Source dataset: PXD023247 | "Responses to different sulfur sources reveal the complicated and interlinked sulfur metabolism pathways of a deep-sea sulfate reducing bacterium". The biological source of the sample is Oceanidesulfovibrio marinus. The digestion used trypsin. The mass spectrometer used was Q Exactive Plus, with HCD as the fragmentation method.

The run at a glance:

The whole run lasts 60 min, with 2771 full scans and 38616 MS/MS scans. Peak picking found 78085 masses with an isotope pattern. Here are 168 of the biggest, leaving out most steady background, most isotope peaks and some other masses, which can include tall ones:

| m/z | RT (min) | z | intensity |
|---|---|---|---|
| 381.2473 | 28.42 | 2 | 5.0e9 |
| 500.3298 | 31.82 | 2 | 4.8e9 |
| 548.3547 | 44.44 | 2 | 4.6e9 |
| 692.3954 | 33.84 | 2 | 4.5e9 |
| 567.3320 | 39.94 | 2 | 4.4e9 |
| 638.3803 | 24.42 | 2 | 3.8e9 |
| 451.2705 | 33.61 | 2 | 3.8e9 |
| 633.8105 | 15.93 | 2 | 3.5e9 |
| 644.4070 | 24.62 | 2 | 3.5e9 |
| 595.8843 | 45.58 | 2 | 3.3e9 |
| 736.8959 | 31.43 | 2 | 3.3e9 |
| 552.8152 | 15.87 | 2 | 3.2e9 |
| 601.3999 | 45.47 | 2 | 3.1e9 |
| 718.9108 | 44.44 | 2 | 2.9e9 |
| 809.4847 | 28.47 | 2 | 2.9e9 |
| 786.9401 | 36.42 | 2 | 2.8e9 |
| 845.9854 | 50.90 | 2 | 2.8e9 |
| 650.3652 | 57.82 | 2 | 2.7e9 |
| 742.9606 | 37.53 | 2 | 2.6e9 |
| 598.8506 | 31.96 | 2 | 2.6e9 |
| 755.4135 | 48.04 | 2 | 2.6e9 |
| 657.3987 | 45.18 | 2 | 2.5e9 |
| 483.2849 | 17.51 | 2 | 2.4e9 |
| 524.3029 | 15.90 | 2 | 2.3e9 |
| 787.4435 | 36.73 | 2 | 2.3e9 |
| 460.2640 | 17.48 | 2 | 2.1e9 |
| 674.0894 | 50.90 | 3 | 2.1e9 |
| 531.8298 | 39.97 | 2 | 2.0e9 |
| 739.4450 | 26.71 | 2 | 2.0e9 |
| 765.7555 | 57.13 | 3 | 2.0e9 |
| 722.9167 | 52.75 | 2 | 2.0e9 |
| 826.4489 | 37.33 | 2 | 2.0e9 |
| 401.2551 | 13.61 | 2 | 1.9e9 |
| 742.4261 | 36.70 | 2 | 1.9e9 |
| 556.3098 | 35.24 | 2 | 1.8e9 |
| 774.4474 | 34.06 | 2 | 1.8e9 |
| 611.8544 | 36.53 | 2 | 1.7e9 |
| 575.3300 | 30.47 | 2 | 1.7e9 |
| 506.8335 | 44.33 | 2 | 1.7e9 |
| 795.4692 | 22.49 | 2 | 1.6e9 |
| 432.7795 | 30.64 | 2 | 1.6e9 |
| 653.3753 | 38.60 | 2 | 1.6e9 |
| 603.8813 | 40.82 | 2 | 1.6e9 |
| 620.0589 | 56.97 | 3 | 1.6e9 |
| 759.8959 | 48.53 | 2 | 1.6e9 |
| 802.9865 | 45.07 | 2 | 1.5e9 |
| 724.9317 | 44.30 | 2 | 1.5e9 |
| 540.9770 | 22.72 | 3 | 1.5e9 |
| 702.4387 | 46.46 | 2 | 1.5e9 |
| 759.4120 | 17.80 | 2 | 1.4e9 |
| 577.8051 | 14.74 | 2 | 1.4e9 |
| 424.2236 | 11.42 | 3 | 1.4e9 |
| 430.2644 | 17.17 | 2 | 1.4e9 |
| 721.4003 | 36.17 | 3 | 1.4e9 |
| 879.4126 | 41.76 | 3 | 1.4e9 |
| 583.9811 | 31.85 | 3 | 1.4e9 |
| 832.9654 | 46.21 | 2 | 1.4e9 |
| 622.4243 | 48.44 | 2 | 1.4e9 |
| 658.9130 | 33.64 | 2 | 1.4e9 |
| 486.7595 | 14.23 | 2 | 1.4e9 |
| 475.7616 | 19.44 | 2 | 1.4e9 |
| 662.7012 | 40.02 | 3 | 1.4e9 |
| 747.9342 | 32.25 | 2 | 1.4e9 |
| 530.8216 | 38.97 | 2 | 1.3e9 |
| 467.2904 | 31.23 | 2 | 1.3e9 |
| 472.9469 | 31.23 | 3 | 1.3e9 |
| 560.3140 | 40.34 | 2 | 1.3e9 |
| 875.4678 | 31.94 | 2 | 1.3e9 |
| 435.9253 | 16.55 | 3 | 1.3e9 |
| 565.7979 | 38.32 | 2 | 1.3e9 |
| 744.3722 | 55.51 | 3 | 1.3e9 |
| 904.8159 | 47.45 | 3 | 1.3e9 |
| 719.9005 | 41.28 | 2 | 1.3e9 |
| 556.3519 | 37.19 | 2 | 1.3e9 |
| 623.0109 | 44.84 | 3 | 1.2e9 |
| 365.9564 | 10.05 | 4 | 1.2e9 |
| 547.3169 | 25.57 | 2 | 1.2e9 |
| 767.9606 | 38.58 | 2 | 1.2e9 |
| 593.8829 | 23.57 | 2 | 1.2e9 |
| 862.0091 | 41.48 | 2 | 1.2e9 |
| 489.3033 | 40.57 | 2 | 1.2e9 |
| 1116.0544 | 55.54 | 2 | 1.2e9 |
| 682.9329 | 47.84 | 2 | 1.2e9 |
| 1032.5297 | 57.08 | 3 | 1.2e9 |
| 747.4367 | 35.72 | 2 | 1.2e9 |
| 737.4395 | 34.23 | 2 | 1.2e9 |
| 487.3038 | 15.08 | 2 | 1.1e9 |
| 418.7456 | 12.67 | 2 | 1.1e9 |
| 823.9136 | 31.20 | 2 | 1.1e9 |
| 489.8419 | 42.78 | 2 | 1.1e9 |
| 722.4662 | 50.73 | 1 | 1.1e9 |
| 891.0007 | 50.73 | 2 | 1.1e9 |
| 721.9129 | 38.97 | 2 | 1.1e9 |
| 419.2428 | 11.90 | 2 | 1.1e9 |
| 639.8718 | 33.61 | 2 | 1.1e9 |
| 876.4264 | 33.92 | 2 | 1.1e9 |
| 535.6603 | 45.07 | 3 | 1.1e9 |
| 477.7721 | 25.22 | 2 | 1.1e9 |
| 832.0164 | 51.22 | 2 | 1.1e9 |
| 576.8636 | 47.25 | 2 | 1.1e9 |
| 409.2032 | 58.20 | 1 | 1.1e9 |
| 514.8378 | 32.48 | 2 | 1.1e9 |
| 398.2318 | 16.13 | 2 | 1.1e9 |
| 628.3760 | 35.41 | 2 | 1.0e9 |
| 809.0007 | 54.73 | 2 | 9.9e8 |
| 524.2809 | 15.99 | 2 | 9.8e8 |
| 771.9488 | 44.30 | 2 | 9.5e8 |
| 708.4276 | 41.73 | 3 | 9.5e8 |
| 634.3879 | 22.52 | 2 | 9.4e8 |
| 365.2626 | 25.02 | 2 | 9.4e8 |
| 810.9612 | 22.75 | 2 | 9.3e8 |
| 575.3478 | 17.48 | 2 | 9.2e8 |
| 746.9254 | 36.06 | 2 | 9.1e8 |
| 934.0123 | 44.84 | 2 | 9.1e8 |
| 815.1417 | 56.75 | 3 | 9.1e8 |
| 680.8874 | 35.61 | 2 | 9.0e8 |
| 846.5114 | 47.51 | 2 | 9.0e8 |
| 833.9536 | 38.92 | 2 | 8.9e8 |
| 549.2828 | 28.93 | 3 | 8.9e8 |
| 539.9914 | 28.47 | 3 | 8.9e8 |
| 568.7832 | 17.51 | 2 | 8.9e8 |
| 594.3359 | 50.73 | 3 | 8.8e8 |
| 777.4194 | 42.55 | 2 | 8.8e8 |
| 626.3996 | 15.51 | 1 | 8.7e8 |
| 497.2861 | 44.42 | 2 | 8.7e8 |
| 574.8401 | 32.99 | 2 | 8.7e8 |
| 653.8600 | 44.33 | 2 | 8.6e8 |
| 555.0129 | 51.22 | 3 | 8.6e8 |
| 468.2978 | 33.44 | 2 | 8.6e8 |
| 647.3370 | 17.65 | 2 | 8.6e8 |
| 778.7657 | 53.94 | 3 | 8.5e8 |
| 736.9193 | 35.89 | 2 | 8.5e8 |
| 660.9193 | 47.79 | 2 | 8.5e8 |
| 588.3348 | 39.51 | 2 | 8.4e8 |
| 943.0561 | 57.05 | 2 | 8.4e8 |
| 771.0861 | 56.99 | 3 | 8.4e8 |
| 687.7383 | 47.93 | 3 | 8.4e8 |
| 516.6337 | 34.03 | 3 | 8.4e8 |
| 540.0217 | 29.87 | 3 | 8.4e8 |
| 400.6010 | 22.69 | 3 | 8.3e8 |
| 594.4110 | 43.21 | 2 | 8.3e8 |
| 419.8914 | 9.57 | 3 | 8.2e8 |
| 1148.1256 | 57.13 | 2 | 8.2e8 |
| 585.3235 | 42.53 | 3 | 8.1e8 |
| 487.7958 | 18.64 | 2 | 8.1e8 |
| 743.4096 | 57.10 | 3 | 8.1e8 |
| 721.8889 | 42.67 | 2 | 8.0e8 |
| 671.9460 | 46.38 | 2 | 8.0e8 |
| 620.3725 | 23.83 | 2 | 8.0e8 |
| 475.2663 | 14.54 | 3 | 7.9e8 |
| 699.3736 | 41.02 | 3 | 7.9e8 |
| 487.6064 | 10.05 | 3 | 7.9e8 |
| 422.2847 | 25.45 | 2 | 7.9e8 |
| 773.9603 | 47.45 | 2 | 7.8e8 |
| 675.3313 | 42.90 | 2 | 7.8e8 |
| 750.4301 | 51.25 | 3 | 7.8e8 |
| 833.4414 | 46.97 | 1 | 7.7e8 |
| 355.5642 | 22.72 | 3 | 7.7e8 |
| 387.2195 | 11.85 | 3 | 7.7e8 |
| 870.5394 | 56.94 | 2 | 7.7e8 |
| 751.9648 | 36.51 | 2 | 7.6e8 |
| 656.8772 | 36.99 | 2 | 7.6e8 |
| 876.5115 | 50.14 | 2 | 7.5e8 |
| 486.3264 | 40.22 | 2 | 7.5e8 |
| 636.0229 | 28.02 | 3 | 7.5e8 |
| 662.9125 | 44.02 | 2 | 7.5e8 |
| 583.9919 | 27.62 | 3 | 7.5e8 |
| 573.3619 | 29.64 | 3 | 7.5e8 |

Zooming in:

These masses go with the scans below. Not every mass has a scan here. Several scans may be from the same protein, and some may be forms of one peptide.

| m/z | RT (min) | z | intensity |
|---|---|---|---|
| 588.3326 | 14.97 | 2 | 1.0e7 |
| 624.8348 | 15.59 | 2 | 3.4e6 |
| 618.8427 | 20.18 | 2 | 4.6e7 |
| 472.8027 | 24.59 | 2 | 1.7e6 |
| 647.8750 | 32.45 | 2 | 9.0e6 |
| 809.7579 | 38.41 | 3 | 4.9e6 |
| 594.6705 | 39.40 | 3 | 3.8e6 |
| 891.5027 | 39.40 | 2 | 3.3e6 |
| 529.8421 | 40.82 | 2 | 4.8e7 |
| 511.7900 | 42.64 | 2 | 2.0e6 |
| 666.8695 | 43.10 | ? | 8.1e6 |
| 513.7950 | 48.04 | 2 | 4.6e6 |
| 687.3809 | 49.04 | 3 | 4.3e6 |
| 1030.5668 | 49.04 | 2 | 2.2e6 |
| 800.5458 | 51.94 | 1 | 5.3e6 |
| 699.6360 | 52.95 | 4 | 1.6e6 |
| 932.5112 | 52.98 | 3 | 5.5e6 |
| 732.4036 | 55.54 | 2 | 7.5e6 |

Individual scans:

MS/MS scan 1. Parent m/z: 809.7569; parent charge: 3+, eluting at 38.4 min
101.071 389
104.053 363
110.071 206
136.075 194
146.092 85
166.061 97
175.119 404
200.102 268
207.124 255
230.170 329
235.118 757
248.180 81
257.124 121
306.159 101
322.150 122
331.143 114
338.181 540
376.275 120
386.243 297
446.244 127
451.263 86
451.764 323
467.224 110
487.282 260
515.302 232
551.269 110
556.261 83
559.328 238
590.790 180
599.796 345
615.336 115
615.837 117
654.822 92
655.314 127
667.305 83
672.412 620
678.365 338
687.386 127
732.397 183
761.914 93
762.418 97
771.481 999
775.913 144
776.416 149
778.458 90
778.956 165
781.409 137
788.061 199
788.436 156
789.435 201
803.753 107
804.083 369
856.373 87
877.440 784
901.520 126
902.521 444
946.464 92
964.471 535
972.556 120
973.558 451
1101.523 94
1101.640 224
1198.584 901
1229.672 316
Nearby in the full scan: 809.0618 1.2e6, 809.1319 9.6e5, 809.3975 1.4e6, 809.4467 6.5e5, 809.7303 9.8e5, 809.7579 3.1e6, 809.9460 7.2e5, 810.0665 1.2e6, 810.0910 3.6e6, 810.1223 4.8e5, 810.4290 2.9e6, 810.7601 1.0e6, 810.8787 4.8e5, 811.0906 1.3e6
Peptide matches:
1) [TMT6plex]-SELIVMAQQPHSPIAEEYR (0.99)
From: Polysaccharide biosynthesis protein (DQK91_12435, A0A6M4XJ81)
Peaks accounted for: 771.481 = b(5); 1198.584 = y(10); 877.440 = y(7); 235.118 = internal PH; 672.412 = b(4); 338.181 = y(2); 964.471 = y(8); 973.558 = b(7); 902.521 = b(6); 175.119 = y(1); 101.071 = imm. Q; 804.083 = precursor-NH3+++; 104.053 = imm. M; 599.796 = y(10)++; 230.170 = tag ion; 1229.672 = b(9); 200.102 = internal AQ; 207.124 = internal PH-CO; 559.328 = b(3); 110.071 = imm. H; 136.075 = imm. Y; 732.397 = b(11)++; 590.790 = y(10)-H2O++; 776.416 = b(12)++ iso1; 775.913 = b(12)++; 446.244 = b(2); 655.314 = y(11)-NH3++; 322.150 = internal PHS; 257.124 = internal QQ; 331.143 = internal MAQ; 551.269 = y(9)++; 467.224 = y(3); 803.753 = precursor-H2O+++; 1101.523 = y(9); 654.822 = y(11)-H2O++; 946.464 = y(8)-H2O; 667.305 = y(5)
Likely interfering peptide: [TMT6plex]-QITDTIAQEYINHSM[Oxidation]EMR (3+), giving 306.159 = y(2); 687.386 = b(4); 788.436 = b(5); 901.520 = b(6); 972.556 = b(7)

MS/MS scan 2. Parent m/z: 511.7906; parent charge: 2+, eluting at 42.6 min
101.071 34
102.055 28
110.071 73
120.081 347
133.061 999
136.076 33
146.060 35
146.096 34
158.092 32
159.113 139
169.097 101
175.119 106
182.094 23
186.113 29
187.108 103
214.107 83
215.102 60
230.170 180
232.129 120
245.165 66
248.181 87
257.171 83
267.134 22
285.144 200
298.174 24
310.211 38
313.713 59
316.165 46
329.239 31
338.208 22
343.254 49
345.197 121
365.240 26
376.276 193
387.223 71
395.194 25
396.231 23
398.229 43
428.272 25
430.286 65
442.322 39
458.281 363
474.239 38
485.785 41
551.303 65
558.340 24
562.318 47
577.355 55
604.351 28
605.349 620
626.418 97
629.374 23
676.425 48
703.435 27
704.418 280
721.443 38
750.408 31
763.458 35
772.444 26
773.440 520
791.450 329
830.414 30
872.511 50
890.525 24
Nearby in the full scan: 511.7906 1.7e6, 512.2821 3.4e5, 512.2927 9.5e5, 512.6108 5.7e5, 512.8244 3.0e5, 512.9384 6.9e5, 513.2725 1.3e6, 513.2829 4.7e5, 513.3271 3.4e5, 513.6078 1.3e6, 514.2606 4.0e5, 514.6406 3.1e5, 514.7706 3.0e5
Peptide matches:
1) [TMT6plex]-DIFVSVN (0.98)
From: Two-component system response regulator (DQK91_14690, A0A6P1ZHB4)
Peaks accounted for: 133.061 = y(1); 605.349 = b(3); 773.440 = b(5)-H2O; 458.281 = b(2); 120.081 = imm. F; 791.450 = b(5); 704.418 = b(4); 230.170 = tag ion; 159.113 = internal VS-CO; 345.197 = b(1); 232.129 = y(2); 187.108 = internal VS; 169.097 = internal VS-H2O; 430.286 = a(2); 215.102 = y(2)-NH3; 577.355 = a(3); 872.511 = b(6)-H2O; 676.425 = a(4); 763.458 = a(5); 890.525 = b(6)

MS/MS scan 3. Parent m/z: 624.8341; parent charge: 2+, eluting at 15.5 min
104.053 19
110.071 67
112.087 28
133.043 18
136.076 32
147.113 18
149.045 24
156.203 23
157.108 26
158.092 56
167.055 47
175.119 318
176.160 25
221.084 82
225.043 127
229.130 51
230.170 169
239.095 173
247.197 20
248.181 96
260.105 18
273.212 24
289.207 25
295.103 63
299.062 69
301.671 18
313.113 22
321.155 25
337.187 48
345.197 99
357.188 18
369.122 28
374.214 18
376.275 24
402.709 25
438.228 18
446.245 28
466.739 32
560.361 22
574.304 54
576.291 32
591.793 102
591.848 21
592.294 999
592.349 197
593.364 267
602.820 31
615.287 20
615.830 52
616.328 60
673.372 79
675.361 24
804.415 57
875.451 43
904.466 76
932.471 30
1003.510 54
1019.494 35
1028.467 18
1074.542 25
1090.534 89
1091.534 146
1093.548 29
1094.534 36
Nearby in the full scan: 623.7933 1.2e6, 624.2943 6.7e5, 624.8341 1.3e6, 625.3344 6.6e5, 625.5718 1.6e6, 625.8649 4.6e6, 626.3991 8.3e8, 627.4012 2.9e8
Peptide matches:
1) [TMT6plex]-DTQVMAGAAR (0.99)
From: Alcohol dehydrogenase (DQK91_20045, A0A6P1ZBU1)
Peaks accounted for: 175.119 = y(1); 230.170 = tag ion; 345.197 = b(1); 673.372 = b(4); 904.466 = y(9); 616.328 = precursor-H2O++ iso1; 804.415 = b(5); 158.092 = y(1)-NH3; 574.304 = b(3); 1003.510 = b(8); 615.830 = precursor-H2O++; 229.130 = y(2)-NH3; 875.451 = b(6); 576.291 = y(6); 932.471 = b(7); 112.087 = imm. R-NH3; 446.245 = b(2); 157.108 = y(1)-H2O; 1074.542 = b(9); 675.361 = y(7); 104.053 = imm. M; 374.214 = y(4); 260.105 = internal MAG; 357.188 = y(4)-NH3

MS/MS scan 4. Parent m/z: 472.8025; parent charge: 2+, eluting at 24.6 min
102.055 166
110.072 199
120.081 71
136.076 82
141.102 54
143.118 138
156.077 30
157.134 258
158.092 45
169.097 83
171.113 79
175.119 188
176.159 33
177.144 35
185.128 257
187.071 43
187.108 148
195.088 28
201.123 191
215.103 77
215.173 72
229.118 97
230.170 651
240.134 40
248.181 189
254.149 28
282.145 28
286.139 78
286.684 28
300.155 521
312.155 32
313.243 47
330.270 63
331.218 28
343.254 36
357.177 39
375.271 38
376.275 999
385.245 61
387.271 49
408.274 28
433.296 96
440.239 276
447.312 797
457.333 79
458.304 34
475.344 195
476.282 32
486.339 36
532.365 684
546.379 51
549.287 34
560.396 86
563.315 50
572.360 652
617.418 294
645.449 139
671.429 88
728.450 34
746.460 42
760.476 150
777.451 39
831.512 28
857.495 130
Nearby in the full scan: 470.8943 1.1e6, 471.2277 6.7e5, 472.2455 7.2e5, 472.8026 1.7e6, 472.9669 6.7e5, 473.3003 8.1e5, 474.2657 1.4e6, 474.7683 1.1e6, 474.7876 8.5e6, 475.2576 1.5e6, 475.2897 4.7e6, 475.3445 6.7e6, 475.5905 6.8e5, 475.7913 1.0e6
Peptide matches:
1) LADLGVK[TMT6plex] (0.99)
From: Alcohol dehydrogenase (DQK91_20045, A0A6P1ZBU1)
Peaks accounted for: 376.275 = y(1); 532.365 = y(3); 230.170 = tag ion; 300.155 = b(3); 157.134 = a(2); 185.128 = b(2); 475.344 = y(2); 760.476 = y(5); 645.449 = y(4); 457.333 = y(2)-H2O; 286.139 = internal DLG; 357.177 = internal ADLG; 831.512 = y(6); 282.145 = b(3)-H2O

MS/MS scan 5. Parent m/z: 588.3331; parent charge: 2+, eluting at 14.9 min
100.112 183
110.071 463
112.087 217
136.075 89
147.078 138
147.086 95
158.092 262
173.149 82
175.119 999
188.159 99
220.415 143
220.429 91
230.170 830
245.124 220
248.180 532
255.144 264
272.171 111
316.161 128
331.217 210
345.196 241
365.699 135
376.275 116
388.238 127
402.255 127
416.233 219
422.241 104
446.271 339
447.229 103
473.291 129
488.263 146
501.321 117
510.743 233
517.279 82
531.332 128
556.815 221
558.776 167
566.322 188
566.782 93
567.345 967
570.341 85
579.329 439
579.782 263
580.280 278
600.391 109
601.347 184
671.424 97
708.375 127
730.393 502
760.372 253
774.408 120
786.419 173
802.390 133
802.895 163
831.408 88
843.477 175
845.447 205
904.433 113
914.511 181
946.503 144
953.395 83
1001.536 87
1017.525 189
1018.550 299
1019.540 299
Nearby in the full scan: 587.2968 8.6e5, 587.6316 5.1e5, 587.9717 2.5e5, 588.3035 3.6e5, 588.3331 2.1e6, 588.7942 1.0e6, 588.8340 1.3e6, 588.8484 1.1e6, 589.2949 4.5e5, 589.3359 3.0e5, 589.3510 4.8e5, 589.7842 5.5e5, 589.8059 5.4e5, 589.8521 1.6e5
Peptide matches:
1) [TMT6plex]-TAAQELASR (0.99)
From: 3-oxoacyl-[acyl-carrier-protein] reductase (fabG, A0ABX6NDE0)
Peaks accounted for: 175.119 = y(1); 230.170 = tag ion; 730.393 = b(5); 579.329 = precursor-H2O++; 446.271 = y(4); 158.092 = y(1)-NH3; 245.124 = y(2)-NH3; 112.087 = imm. R-NH3; 331.217 = b(1); 845.447 = y(8); 601.347 = b(4); 914.511 = b(7); 843.477 = b(6); 473.291 = b(3); 316.161 = y(3)-NH3; 402.255 = b(2); 774.408 = y(7); 1001.536 = b(8)

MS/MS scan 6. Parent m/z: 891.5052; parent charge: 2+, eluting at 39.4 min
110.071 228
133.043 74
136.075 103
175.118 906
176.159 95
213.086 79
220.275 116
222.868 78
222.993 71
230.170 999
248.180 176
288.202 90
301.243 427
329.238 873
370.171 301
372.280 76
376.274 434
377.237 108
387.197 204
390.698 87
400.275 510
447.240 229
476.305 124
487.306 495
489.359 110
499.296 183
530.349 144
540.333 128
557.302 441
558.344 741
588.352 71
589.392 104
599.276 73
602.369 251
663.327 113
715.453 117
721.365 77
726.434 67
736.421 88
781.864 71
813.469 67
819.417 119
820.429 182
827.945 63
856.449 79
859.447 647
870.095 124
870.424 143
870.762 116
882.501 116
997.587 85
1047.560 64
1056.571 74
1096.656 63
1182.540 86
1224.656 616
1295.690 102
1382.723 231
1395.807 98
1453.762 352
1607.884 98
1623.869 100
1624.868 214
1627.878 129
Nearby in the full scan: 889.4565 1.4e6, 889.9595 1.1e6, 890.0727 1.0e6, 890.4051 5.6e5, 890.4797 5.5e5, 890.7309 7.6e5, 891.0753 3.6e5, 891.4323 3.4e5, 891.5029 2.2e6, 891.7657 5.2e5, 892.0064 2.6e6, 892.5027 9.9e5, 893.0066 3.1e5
Peptide matches:
1) [TMT6plex]-VASAPASLAVEGLPDR (0.99)
From: Carbon monoxide dehydrogenase (E8L03_07460, A0ABX6NDV4)
Peaks accounted for: 230.170 = tag ion; 175.118 = y(1); 329.238 = b(1); 558.344 = b(4); 1224.656 = y(12); 400.275 = b(2); 487.306 = b(3); 557.302 = y(5); 301.243 = a(1); 1453.762 = y(15); 370.171 = y(3)-NH3; 1382.723 = y(14); 387.197 = y(3); 530.349 = a(4); 540.333 = b(4)-H2O; 882.501 = precursor-H2O++; 1295.690 = y(13); 1607.884 = b(15); 1395.807 = b(13); 997.587 = b(9); 213.086 = internal PD; 856.449 = y(8); 372.280 = a(2); 1056.571 = y(10); 813.469 = b(7); 726.434 = b(6); 1096.656 = b(10)

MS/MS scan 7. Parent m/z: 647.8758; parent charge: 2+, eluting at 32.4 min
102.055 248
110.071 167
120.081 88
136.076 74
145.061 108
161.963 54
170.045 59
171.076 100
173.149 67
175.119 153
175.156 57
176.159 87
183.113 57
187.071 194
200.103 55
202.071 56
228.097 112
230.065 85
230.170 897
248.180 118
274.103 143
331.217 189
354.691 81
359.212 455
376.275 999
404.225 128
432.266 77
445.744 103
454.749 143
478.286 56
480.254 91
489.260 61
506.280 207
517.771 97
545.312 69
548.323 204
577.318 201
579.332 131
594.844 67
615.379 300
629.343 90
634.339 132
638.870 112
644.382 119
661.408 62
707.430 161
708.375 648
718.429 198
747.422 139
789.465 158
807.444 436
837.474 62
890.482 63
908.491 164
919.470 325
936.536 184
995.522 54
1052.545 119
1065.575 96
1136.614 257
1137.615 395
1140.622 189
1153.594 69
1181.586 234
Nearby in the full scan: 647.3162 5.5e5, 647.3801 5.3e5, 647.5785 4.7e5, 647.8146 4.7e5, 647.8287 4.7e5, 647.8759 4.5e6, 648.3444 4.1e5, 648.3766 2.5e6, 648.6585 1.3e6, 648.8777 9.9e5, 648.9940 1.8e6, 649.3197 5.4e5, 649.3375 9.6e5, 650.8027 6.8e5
Peptide matches:
1) [TMT6plex]-EFAGLGDK[TMT6plex] (0.99)
From: Two-component system response regulator (DQK91_14690, A0A6P1ZHB4)
Peaks accounted for: 376.275 = y(1); 230.170 = tag ion; 359.212 = b(1); 919.470 = b(7); 102.055 = imm. E; 506.280 = b(2); 548.323 = y(3); 577.318 = b(3); 718.429 = y(5); 331.217 = a(1); 936.536 = y(7); 789.465 = y(6); 747.422 = b(5); 634.339 = b(4); 644.382 = y(4)-NH3; 638.870 = precursor-H2O++; 120.081 = imm. F; 661.408 = y(4); 478.286 = a(2)

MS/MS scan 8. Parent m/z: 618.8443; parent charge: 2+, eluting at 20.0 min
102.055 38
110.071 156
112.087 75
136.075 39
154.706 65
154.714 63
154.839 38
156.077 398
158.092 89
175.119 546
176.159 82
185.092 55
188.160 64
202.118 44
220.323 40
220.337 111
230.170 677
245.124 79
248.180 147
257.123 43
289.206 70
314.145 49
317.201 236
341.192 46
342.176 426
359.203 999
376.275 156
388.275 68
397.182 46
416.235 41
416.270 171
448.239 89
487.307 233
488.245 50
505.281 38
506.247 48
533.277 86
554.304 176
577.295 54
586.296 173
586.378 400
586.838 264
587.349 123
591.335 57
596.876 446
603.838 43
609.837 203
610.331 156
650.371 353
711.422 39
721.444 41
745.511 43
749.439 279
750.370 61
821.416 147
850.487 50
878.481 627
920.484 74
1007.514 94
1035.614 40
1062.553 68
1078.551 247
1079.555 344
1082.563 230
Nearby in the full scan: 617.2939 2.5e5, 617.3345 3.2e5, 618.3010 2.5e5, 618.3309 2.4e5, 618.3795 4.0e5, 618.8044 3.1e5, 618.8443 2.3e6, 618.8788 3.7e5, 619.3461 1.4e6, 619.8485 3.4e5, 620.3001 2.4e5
Peptide matches:
1) [TMT6plex]-SVAYVEPSR (0.99)
From: Glycine--tRNA ligase alpha subunit (glyQ, A0ABX6ND82)
Peaks accounted for: 359.203 = y(3); 230.170 = tag ion; 878.481 = b(6); 175.119 = y(1); 342.176 = y(3)-NH3; 650.371 = b(4); 749.439 = b(5); 317.201 = b(1); 487.307 = b(3); 609.837 = precursor-H2O++; 416.270 = b(2); 610.331 = precursor-NH3++; 821.416 = y(7); 158.092 = y(1)-NH3; 245.124 = y(2)-NH3; 112.087 = imm. R-NH3; 920.484 = y(8); 289.206 = a(1); 388.275 = a(2); 750.370 = y(6); 185.092 = internal PS; 850.487 = a(6); 488.245 = y(4); 341.192 = y(3)-H2O; 721.444 = a(5); 136.075 = imm. Y; 102.055 = imm. E

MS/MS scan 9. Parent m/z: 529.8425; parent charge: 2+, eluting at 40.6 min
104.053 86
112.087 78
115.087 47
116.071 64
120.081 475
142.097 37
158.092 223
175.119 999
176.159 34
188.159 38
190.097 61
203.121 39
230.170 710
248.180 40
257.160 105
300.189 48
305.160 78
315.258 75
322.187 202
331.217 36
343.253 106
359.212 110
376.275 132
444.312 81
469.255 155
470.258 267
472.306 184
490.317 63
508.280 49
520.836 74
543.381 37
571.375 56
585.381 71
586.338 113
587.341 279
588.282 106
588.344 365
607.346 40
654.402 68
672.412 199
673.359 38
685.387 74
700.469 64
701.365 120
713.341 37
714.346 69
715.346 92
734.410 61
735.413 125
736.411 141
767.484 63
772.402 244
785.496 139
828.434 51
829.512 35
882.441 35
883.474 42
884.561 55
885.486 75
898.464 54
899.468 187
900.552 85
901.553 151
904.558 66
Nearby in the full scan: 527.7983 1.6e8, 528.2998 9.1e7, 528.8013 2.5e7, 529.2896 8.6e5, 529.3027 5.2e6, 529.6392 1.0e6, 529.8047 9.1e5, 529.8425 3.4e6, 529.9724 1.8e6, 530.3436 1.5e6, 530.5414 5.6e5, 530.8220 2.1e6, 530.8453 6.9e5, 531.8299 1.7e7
Peptide matches:
1) [TMT6plex]-ELLSIVR (0.99)
From: Two-component system response regulator (DQK91_14690, A0A6P1ZHB4)
Peaks accounted for: 175.119 = y(1); 230.170 = tag ion; 158.092 = y(1)-NH3; 672.412 = b(4); 785.496 = b(5); 359.212 = b(1); 257.160 = y(2)-NH3; 112.087 = imm. R-NH3; 520.836 = precursor-H2O++; 585.381 = b(3); 654.402 = b(4)-H2O; 700.469 = y(6); 767.484 = b(5)-H2O; 884.561 = b(6); 300.189 = internal SIV; 331.217 = a(1)

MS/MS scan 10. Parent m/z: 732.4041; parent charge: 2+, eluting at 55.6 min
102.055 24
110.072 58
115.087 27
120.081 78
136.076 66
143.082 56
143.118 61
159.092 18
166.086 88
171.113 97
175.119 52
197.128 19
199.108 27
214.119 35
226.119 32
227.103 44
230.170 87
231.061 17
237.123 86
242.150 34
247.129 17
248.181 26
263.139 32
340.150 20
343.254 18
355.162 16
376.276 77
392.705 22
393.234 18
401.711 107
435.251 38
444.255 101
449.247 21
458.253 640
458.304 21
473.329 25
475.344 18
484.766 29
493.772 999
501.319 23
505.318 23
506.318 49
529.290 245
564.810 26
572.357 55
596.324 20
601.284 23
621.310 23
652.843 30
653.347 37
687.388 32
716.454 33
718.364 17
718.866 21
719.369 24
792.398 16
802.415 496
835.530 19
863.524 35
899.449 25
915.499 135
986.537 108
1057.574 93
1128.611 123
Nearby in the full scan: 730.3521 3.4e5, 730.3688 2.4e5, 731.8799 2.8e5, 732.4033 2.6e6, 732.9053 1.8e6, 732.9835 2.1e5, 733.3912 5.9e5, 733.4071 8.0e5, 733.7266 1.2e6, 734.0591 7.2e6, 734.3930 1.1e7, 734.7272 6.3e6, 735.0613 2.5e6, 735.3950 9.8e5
Peptide matches:
1) [TMT6plex]-LGTADDIAAAVAF (0.99)
From: 3-oxoacyl-[acyl-carrier-protein] reductase (fabG, A0ABX6NDE0)
Peaks accounted for: 802.415 = b(6); 915.499 = b(7); 1128.611 = b(10); 986.537 = b(8); 1057.574 = b(9); 166.086 = y(1); 230.170 = tag ion; 237.123 = y(2); 120.081 = imm. F; 572.357 = b(4); 214.119 = internal AAA; 242.150 = internal AAV; 687.388 = b(5); 473.329 = a(3); 501.319 = b(3); 343.254 = b(1)

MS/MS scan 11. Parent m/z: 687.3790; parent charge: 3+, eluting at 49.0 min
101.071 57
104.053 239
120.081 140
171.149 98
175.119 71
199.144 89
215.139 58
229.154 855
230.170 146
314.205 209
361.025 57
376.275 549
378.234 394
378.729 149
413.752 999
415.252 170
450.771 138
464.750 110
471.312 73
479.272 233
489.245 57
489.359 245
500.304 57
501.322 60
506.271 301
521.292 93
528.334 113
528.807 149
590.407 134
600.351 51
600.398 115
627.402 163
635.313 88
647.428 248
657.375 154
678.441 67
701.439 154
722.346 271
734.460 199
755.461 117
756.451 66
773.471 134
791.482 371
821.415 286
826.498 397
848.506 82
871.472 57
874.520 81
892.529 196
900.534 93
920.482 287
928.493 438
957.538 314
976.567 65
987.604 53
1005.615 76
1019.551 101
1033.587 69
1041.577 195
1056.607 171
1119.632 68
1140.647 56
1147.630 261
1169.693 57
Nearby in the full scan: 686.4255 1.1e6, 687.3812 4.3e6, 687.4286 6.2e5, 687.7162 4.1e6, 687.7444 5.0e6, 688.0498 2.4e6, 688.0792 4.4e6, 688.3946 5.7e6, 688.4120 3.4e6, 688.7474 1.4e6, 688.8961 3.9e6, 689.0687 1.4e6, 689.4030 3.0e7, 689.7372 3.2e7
Peptide matches:
1) [TMT6plex]-GAIEGVDGLVVVSEPSFR (0.99)
From: Carbon monoxide dehydrogenase (E8L03_07460, A0ABX6NDV4)
Peaks accounted for: 928.493 = b(8); 506.271 = y(4); 920.482 = y(8); 821.415 = y(7); 722.346 = y(6); 1041.577 = b(9); 657.375 = b(5); 230.170 = tag ion; 120.081 = imm. F; 1019.551 = y(9); 635.313 = y(5); 471.312 = b(3); 175.119 = y(1); 756.451 = b(6); 871.472 = b(7); 489.245 = y(4)-NH3; 1140.647 = b(10); 600.351 = b(4)
Likely interfering peptide: [TMT6plex]-GQLVQAMVLTGSGTIK[TMT6plex] (3+), giving 376.275 = y(1); 415.252 = b(2); 489.359 = y(2); 528.334 = b(3); 590.407 = y(3); 627.402 = b(4); 647.428 = y(4); 734.460 = y(5); 755.461 = b(5); 791.482 = y(6); 826.498 = b(6); 892.529 = y(7); 957.538 = b(7); 1005.615 = y(8); 1056.607 = b(8); 1169.693 = b(9)

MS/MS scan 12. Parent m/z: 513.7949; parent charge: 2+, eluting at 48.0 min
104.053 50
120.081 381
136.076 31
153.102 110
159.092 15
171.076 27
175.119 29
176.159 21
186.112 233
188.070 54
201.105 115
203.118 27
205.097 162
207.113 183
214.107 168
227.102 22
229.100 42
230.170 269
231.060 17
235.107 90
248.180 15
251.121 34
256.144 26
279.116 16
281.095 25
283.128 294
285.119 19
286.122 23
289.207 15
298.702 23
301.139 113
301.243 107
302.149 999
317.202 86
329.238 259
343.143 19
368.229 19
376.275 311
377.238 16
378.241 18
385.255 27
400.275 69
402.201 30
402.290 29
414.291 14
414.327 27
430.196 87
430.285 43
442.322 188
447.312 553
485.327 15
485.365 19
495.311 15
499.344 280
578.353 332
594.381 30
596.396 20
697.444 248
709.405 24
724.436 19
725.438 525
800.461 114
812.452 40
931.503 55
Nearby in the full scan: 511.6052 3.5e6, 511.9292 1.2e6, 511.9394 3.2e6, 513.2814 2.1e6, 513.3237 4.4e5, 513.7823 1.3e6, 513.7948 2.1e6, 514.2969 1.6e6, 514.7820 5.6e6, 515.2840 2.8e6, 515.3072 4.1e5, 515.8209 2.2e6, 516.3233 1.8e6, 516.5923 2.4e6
Peptide matches:
1) [TMT6plex]-VIGPEPW (0.98)
From: Glycine--tRNA ligase alpha subunit (glyQ, A0ABX6ND82)
Peaks accounted for: 302.149 = y(2); 725.438 = b(5); 499.344 = b(3); 230.170 = tag ion; 329.238 = b(1); 697.444 = a(5); 442.322 = b(2); 205.097 = y(1); 301.243 = a(1); 414.327 = a(2); 596.396 = b(4); 159.092 = imm. W

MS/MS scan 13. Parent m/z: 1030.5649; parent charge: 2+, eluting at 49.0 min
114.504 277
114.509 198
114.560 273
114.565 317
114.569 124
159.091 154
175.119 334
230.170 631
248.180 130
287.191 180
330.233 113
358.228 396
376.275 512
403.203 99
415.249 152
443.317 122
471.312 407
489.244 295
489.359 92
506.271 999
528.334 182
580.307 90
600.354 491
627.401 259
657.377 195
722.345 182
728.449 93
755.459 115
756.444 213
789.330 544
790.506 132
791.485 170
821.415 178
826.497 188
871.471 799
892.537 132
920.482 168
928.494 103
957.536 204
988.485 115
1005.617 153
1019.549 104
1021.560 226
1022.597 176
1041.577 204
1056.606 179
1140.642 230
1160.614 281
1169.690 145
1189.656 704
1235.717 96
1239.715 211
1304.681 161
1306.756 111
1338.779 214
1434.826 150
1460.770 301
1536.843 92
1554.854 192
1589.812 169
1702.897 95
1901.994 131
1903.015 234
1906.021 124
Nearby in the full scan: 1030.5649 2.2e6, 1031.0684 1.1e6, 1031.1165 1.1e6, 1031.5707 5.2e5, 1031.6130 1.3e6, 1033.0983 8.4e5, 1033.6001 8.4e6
Same neutral mass as scan 11, in a different charge state and at about the same time. Shared peaks include scan 11's b(9), b(10), y(1), y(4), y(6), y(7), y(8) and y(9).
Peptide matches:
1) [TMT6plex]-GAIEGVDGLVVVSEPSFR (0.99)
From: Carbon monoxide dehydrogenase (E8L03_07460, A0ABX6NDV4)
Peaks accounted for: 506.271 = y(4); 871.471 = b(7); 1189.656 = y(11); 230.170 = tag ion; 600.354 = b(4); 471.312 = b(3); 358.228 = b(2); 175.119 = y(1); 1460.770 = y(14); 489.244 = y(4)-NH3; 1140.642 = b(10); 1021.560 = precursor-H2O++; 1338.779 = b(12); 756.444 = b(6); 1239.715 = b(11); 1041.577 = b(9); 657.377 = b(5); 1554.854 = b(14); 722.345 = y(6); 287.191 = b(1); 821.415 = y(7); 1589.812 = y(15); 920.482 = y(8); 1304.681 = y(12); 443.317 = a(3); 330.233 = a(2); 1019.549 = y(9); 928.494 = b(8); 1702.897 = y(16); 728.449 = a(6); 1536.843 = b(14)-H2O
Likely interfering peptide: [TMT6plex]-GQLVQAMVLTGSGTIK[TMT6plex] (2+), giving 376.275 = y(1); 415.249 = b(2); 489.359 = y(2); 528.334 = b(3); 627.401 = b(4); 755.459 = b(5); 791.485 = y(6); 826.497 = b(6); 957.536 = b(7); 1005.617 = y(8); 1056.606 = b(8); 1169.690 = b(9); 1235.717 = y(10); 1306.756 = y(11)

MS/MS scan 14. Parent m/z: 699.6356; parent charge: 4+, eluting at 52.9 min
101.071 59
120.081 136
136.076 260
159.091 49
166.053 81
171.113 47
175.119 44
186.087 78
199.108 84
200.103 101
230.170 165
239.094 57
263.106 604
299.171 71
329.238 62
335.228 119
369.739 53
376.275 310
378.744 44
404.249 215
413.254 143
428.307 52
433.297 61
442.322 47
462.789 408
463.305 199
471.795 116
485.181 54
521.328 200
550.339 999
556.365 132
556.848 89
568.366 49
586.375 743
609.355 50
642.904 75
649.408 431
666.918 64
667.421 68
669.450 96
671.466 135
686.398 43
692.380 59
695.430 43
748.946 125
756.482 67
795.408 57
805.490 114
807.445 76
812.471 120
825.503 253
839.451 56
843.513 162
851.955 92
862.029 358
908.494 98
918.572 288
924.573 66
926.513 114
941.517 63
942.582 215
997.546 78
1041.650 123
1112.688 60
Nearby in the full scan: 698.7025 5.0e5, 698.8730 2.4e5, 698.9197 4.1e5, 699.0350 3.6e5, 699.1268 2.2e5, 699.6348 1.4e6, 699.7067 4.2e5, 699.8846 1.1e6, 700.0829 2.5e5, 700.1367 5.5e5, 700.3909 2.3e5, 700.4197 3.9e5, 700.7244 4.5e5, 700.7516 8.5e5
Peptide matches:
1) [TMT6plex]-IVNISSVVAQMGNAGQANYVSSK[TMT6plex] (0.99)
From: 3-oxoacyl-[acyl-carrier-protein] reductase (fabG, A0ABX6NDE0)
Peaks accounted for: 550.339 = y(3); 649.408 = y(4); 376.275 = y(1); 136.076 = imm. Y; 825.503 = b(6)-H2O; 942.582 = b(7); 463.305 = y(2); 230.170 = tag ion; 843.513 = b(6); 556.365 = b(3); 1041.650 = b(8); 812.471 = y(5); 926.513 = y(6); 669.450 = b(4); 997.546 = y(7); 299.171 = internal VAQ; 756.482 = b(5); 924.573 = b(7)-H2O; 1112.688 = b(9); 101.071 = imm. Q; 442.322 = b(2)

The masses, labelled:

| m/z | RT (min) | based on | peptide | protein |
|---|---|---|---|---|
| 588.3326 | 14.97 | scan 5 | [TMT6plex]-TAAQELASR | fabG |
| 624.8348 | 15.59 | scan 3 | [TMT6plex]-DTQVMAGAAR | Alcohol dehydrogenase (A0A6P1ZBU1) |
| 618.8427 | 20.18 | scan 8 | [TMT6plex]-SVAYVEPSR | glyQ |
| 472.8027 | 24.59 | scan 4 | LADLGVK[TMT6plex] | Alcohol dehydrogenase (A0A6P1ZBU1) |
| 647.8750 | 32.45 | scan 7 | [TMT6plex]-EFAGLGDK[TMT6plex] | Two-component system response regulator (A0A6P1ZHB4) |
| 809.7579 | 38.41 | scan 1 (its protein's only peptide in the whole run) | [TMT6plex]-SELIVMAQQPHSPIAEEYR | Polysaccharide biosynthesis protein (A0A6M4XJ81) (rests on one peptide) |
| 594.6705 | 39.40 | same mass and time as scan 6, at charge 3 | [TMT6plex]-VASAPASLAVEGLPDR | Carbon monoxide dehydrogenase (A0ABX6NDV4) |
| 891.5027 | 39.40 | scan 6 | [TMT6plex]-VASAPASLAVEGLPDR | Carbon monoxide dehydrogenase (A0ABX6NDV4) |
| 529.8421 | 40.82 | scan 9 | [TMT6plex]-ELLSIVR | Two-component system response regulator (A0A6P1ZHB4) |
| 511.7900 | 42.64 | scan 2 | [TMT6plex]-DIFVSVN | Two-component system response regulator (A0A6P1ZHB4) |
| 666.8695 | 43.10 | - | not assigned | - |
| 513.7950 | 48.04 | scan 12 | [TMT6plex]-VIGPEPW | glyQ |
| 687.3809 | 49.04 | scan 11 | [TMT6plex]-GAIEGVDGLVVVSEPSFR | Carbon monoxide dehydrogenase (A0ABX6NDV4) |
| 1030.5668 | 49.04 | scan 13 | [TMT6plex]-GAIEGVDGLVVVSEPSFR | Carbon monoxide dehydrogenase (A0ABX6NDV4) |
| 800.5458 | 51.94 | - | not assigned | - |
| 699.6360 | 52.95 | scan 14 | [TMT6plex]-IVNISSVVAQMGNAGQANYVSSK[TMT6plex] | fabG |
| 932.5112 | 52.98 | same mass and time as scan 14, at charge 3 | [TMT6plex]-IVNISSVVAQMGNAGQANYVSSK[TMT6plex] | fabG |
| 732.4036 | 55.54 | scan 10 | [TMT6plex]-LGTADDIAAAVAF | fabG |

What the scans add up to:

- Scans 2, 7 and 9: 3 peptides of Two-component system response regulator (DQK91_14690, A0A6P1ZHB4). These scans cover residues 192-199, 213-219 and 569-575 of its 749 residues.
- Scans 3 and 4: 2 peptides of Alcohol dehydrogenase (DQK91_20045, A0A6P1ZBU1). These scans cover residues 79-88 and 346-352 of its 389 residues.
- Scans 5, 10 and 14: 3 peptides of 3-oxoacyl-[acyl-carrier-protein] reductase (fabG, A0ABX6NDE0). These scans cover residues 137-159, 168-176 and 213-225 of its 247 residues.
- Scans 6, 11 and 13: 2 peptides of Carbon monoxide dehydrogenase (E8L03_07460, A0ABX6NDV4). These scans cover residues 153-170 and 197-212 of its 258 residues.
- Scans 8 and 12: 2 peptides of Glycine--tRNA ligase alpha subunit (glyQ, A0ABX6ND82). These scans cover residues 42-57 of its 293 residues.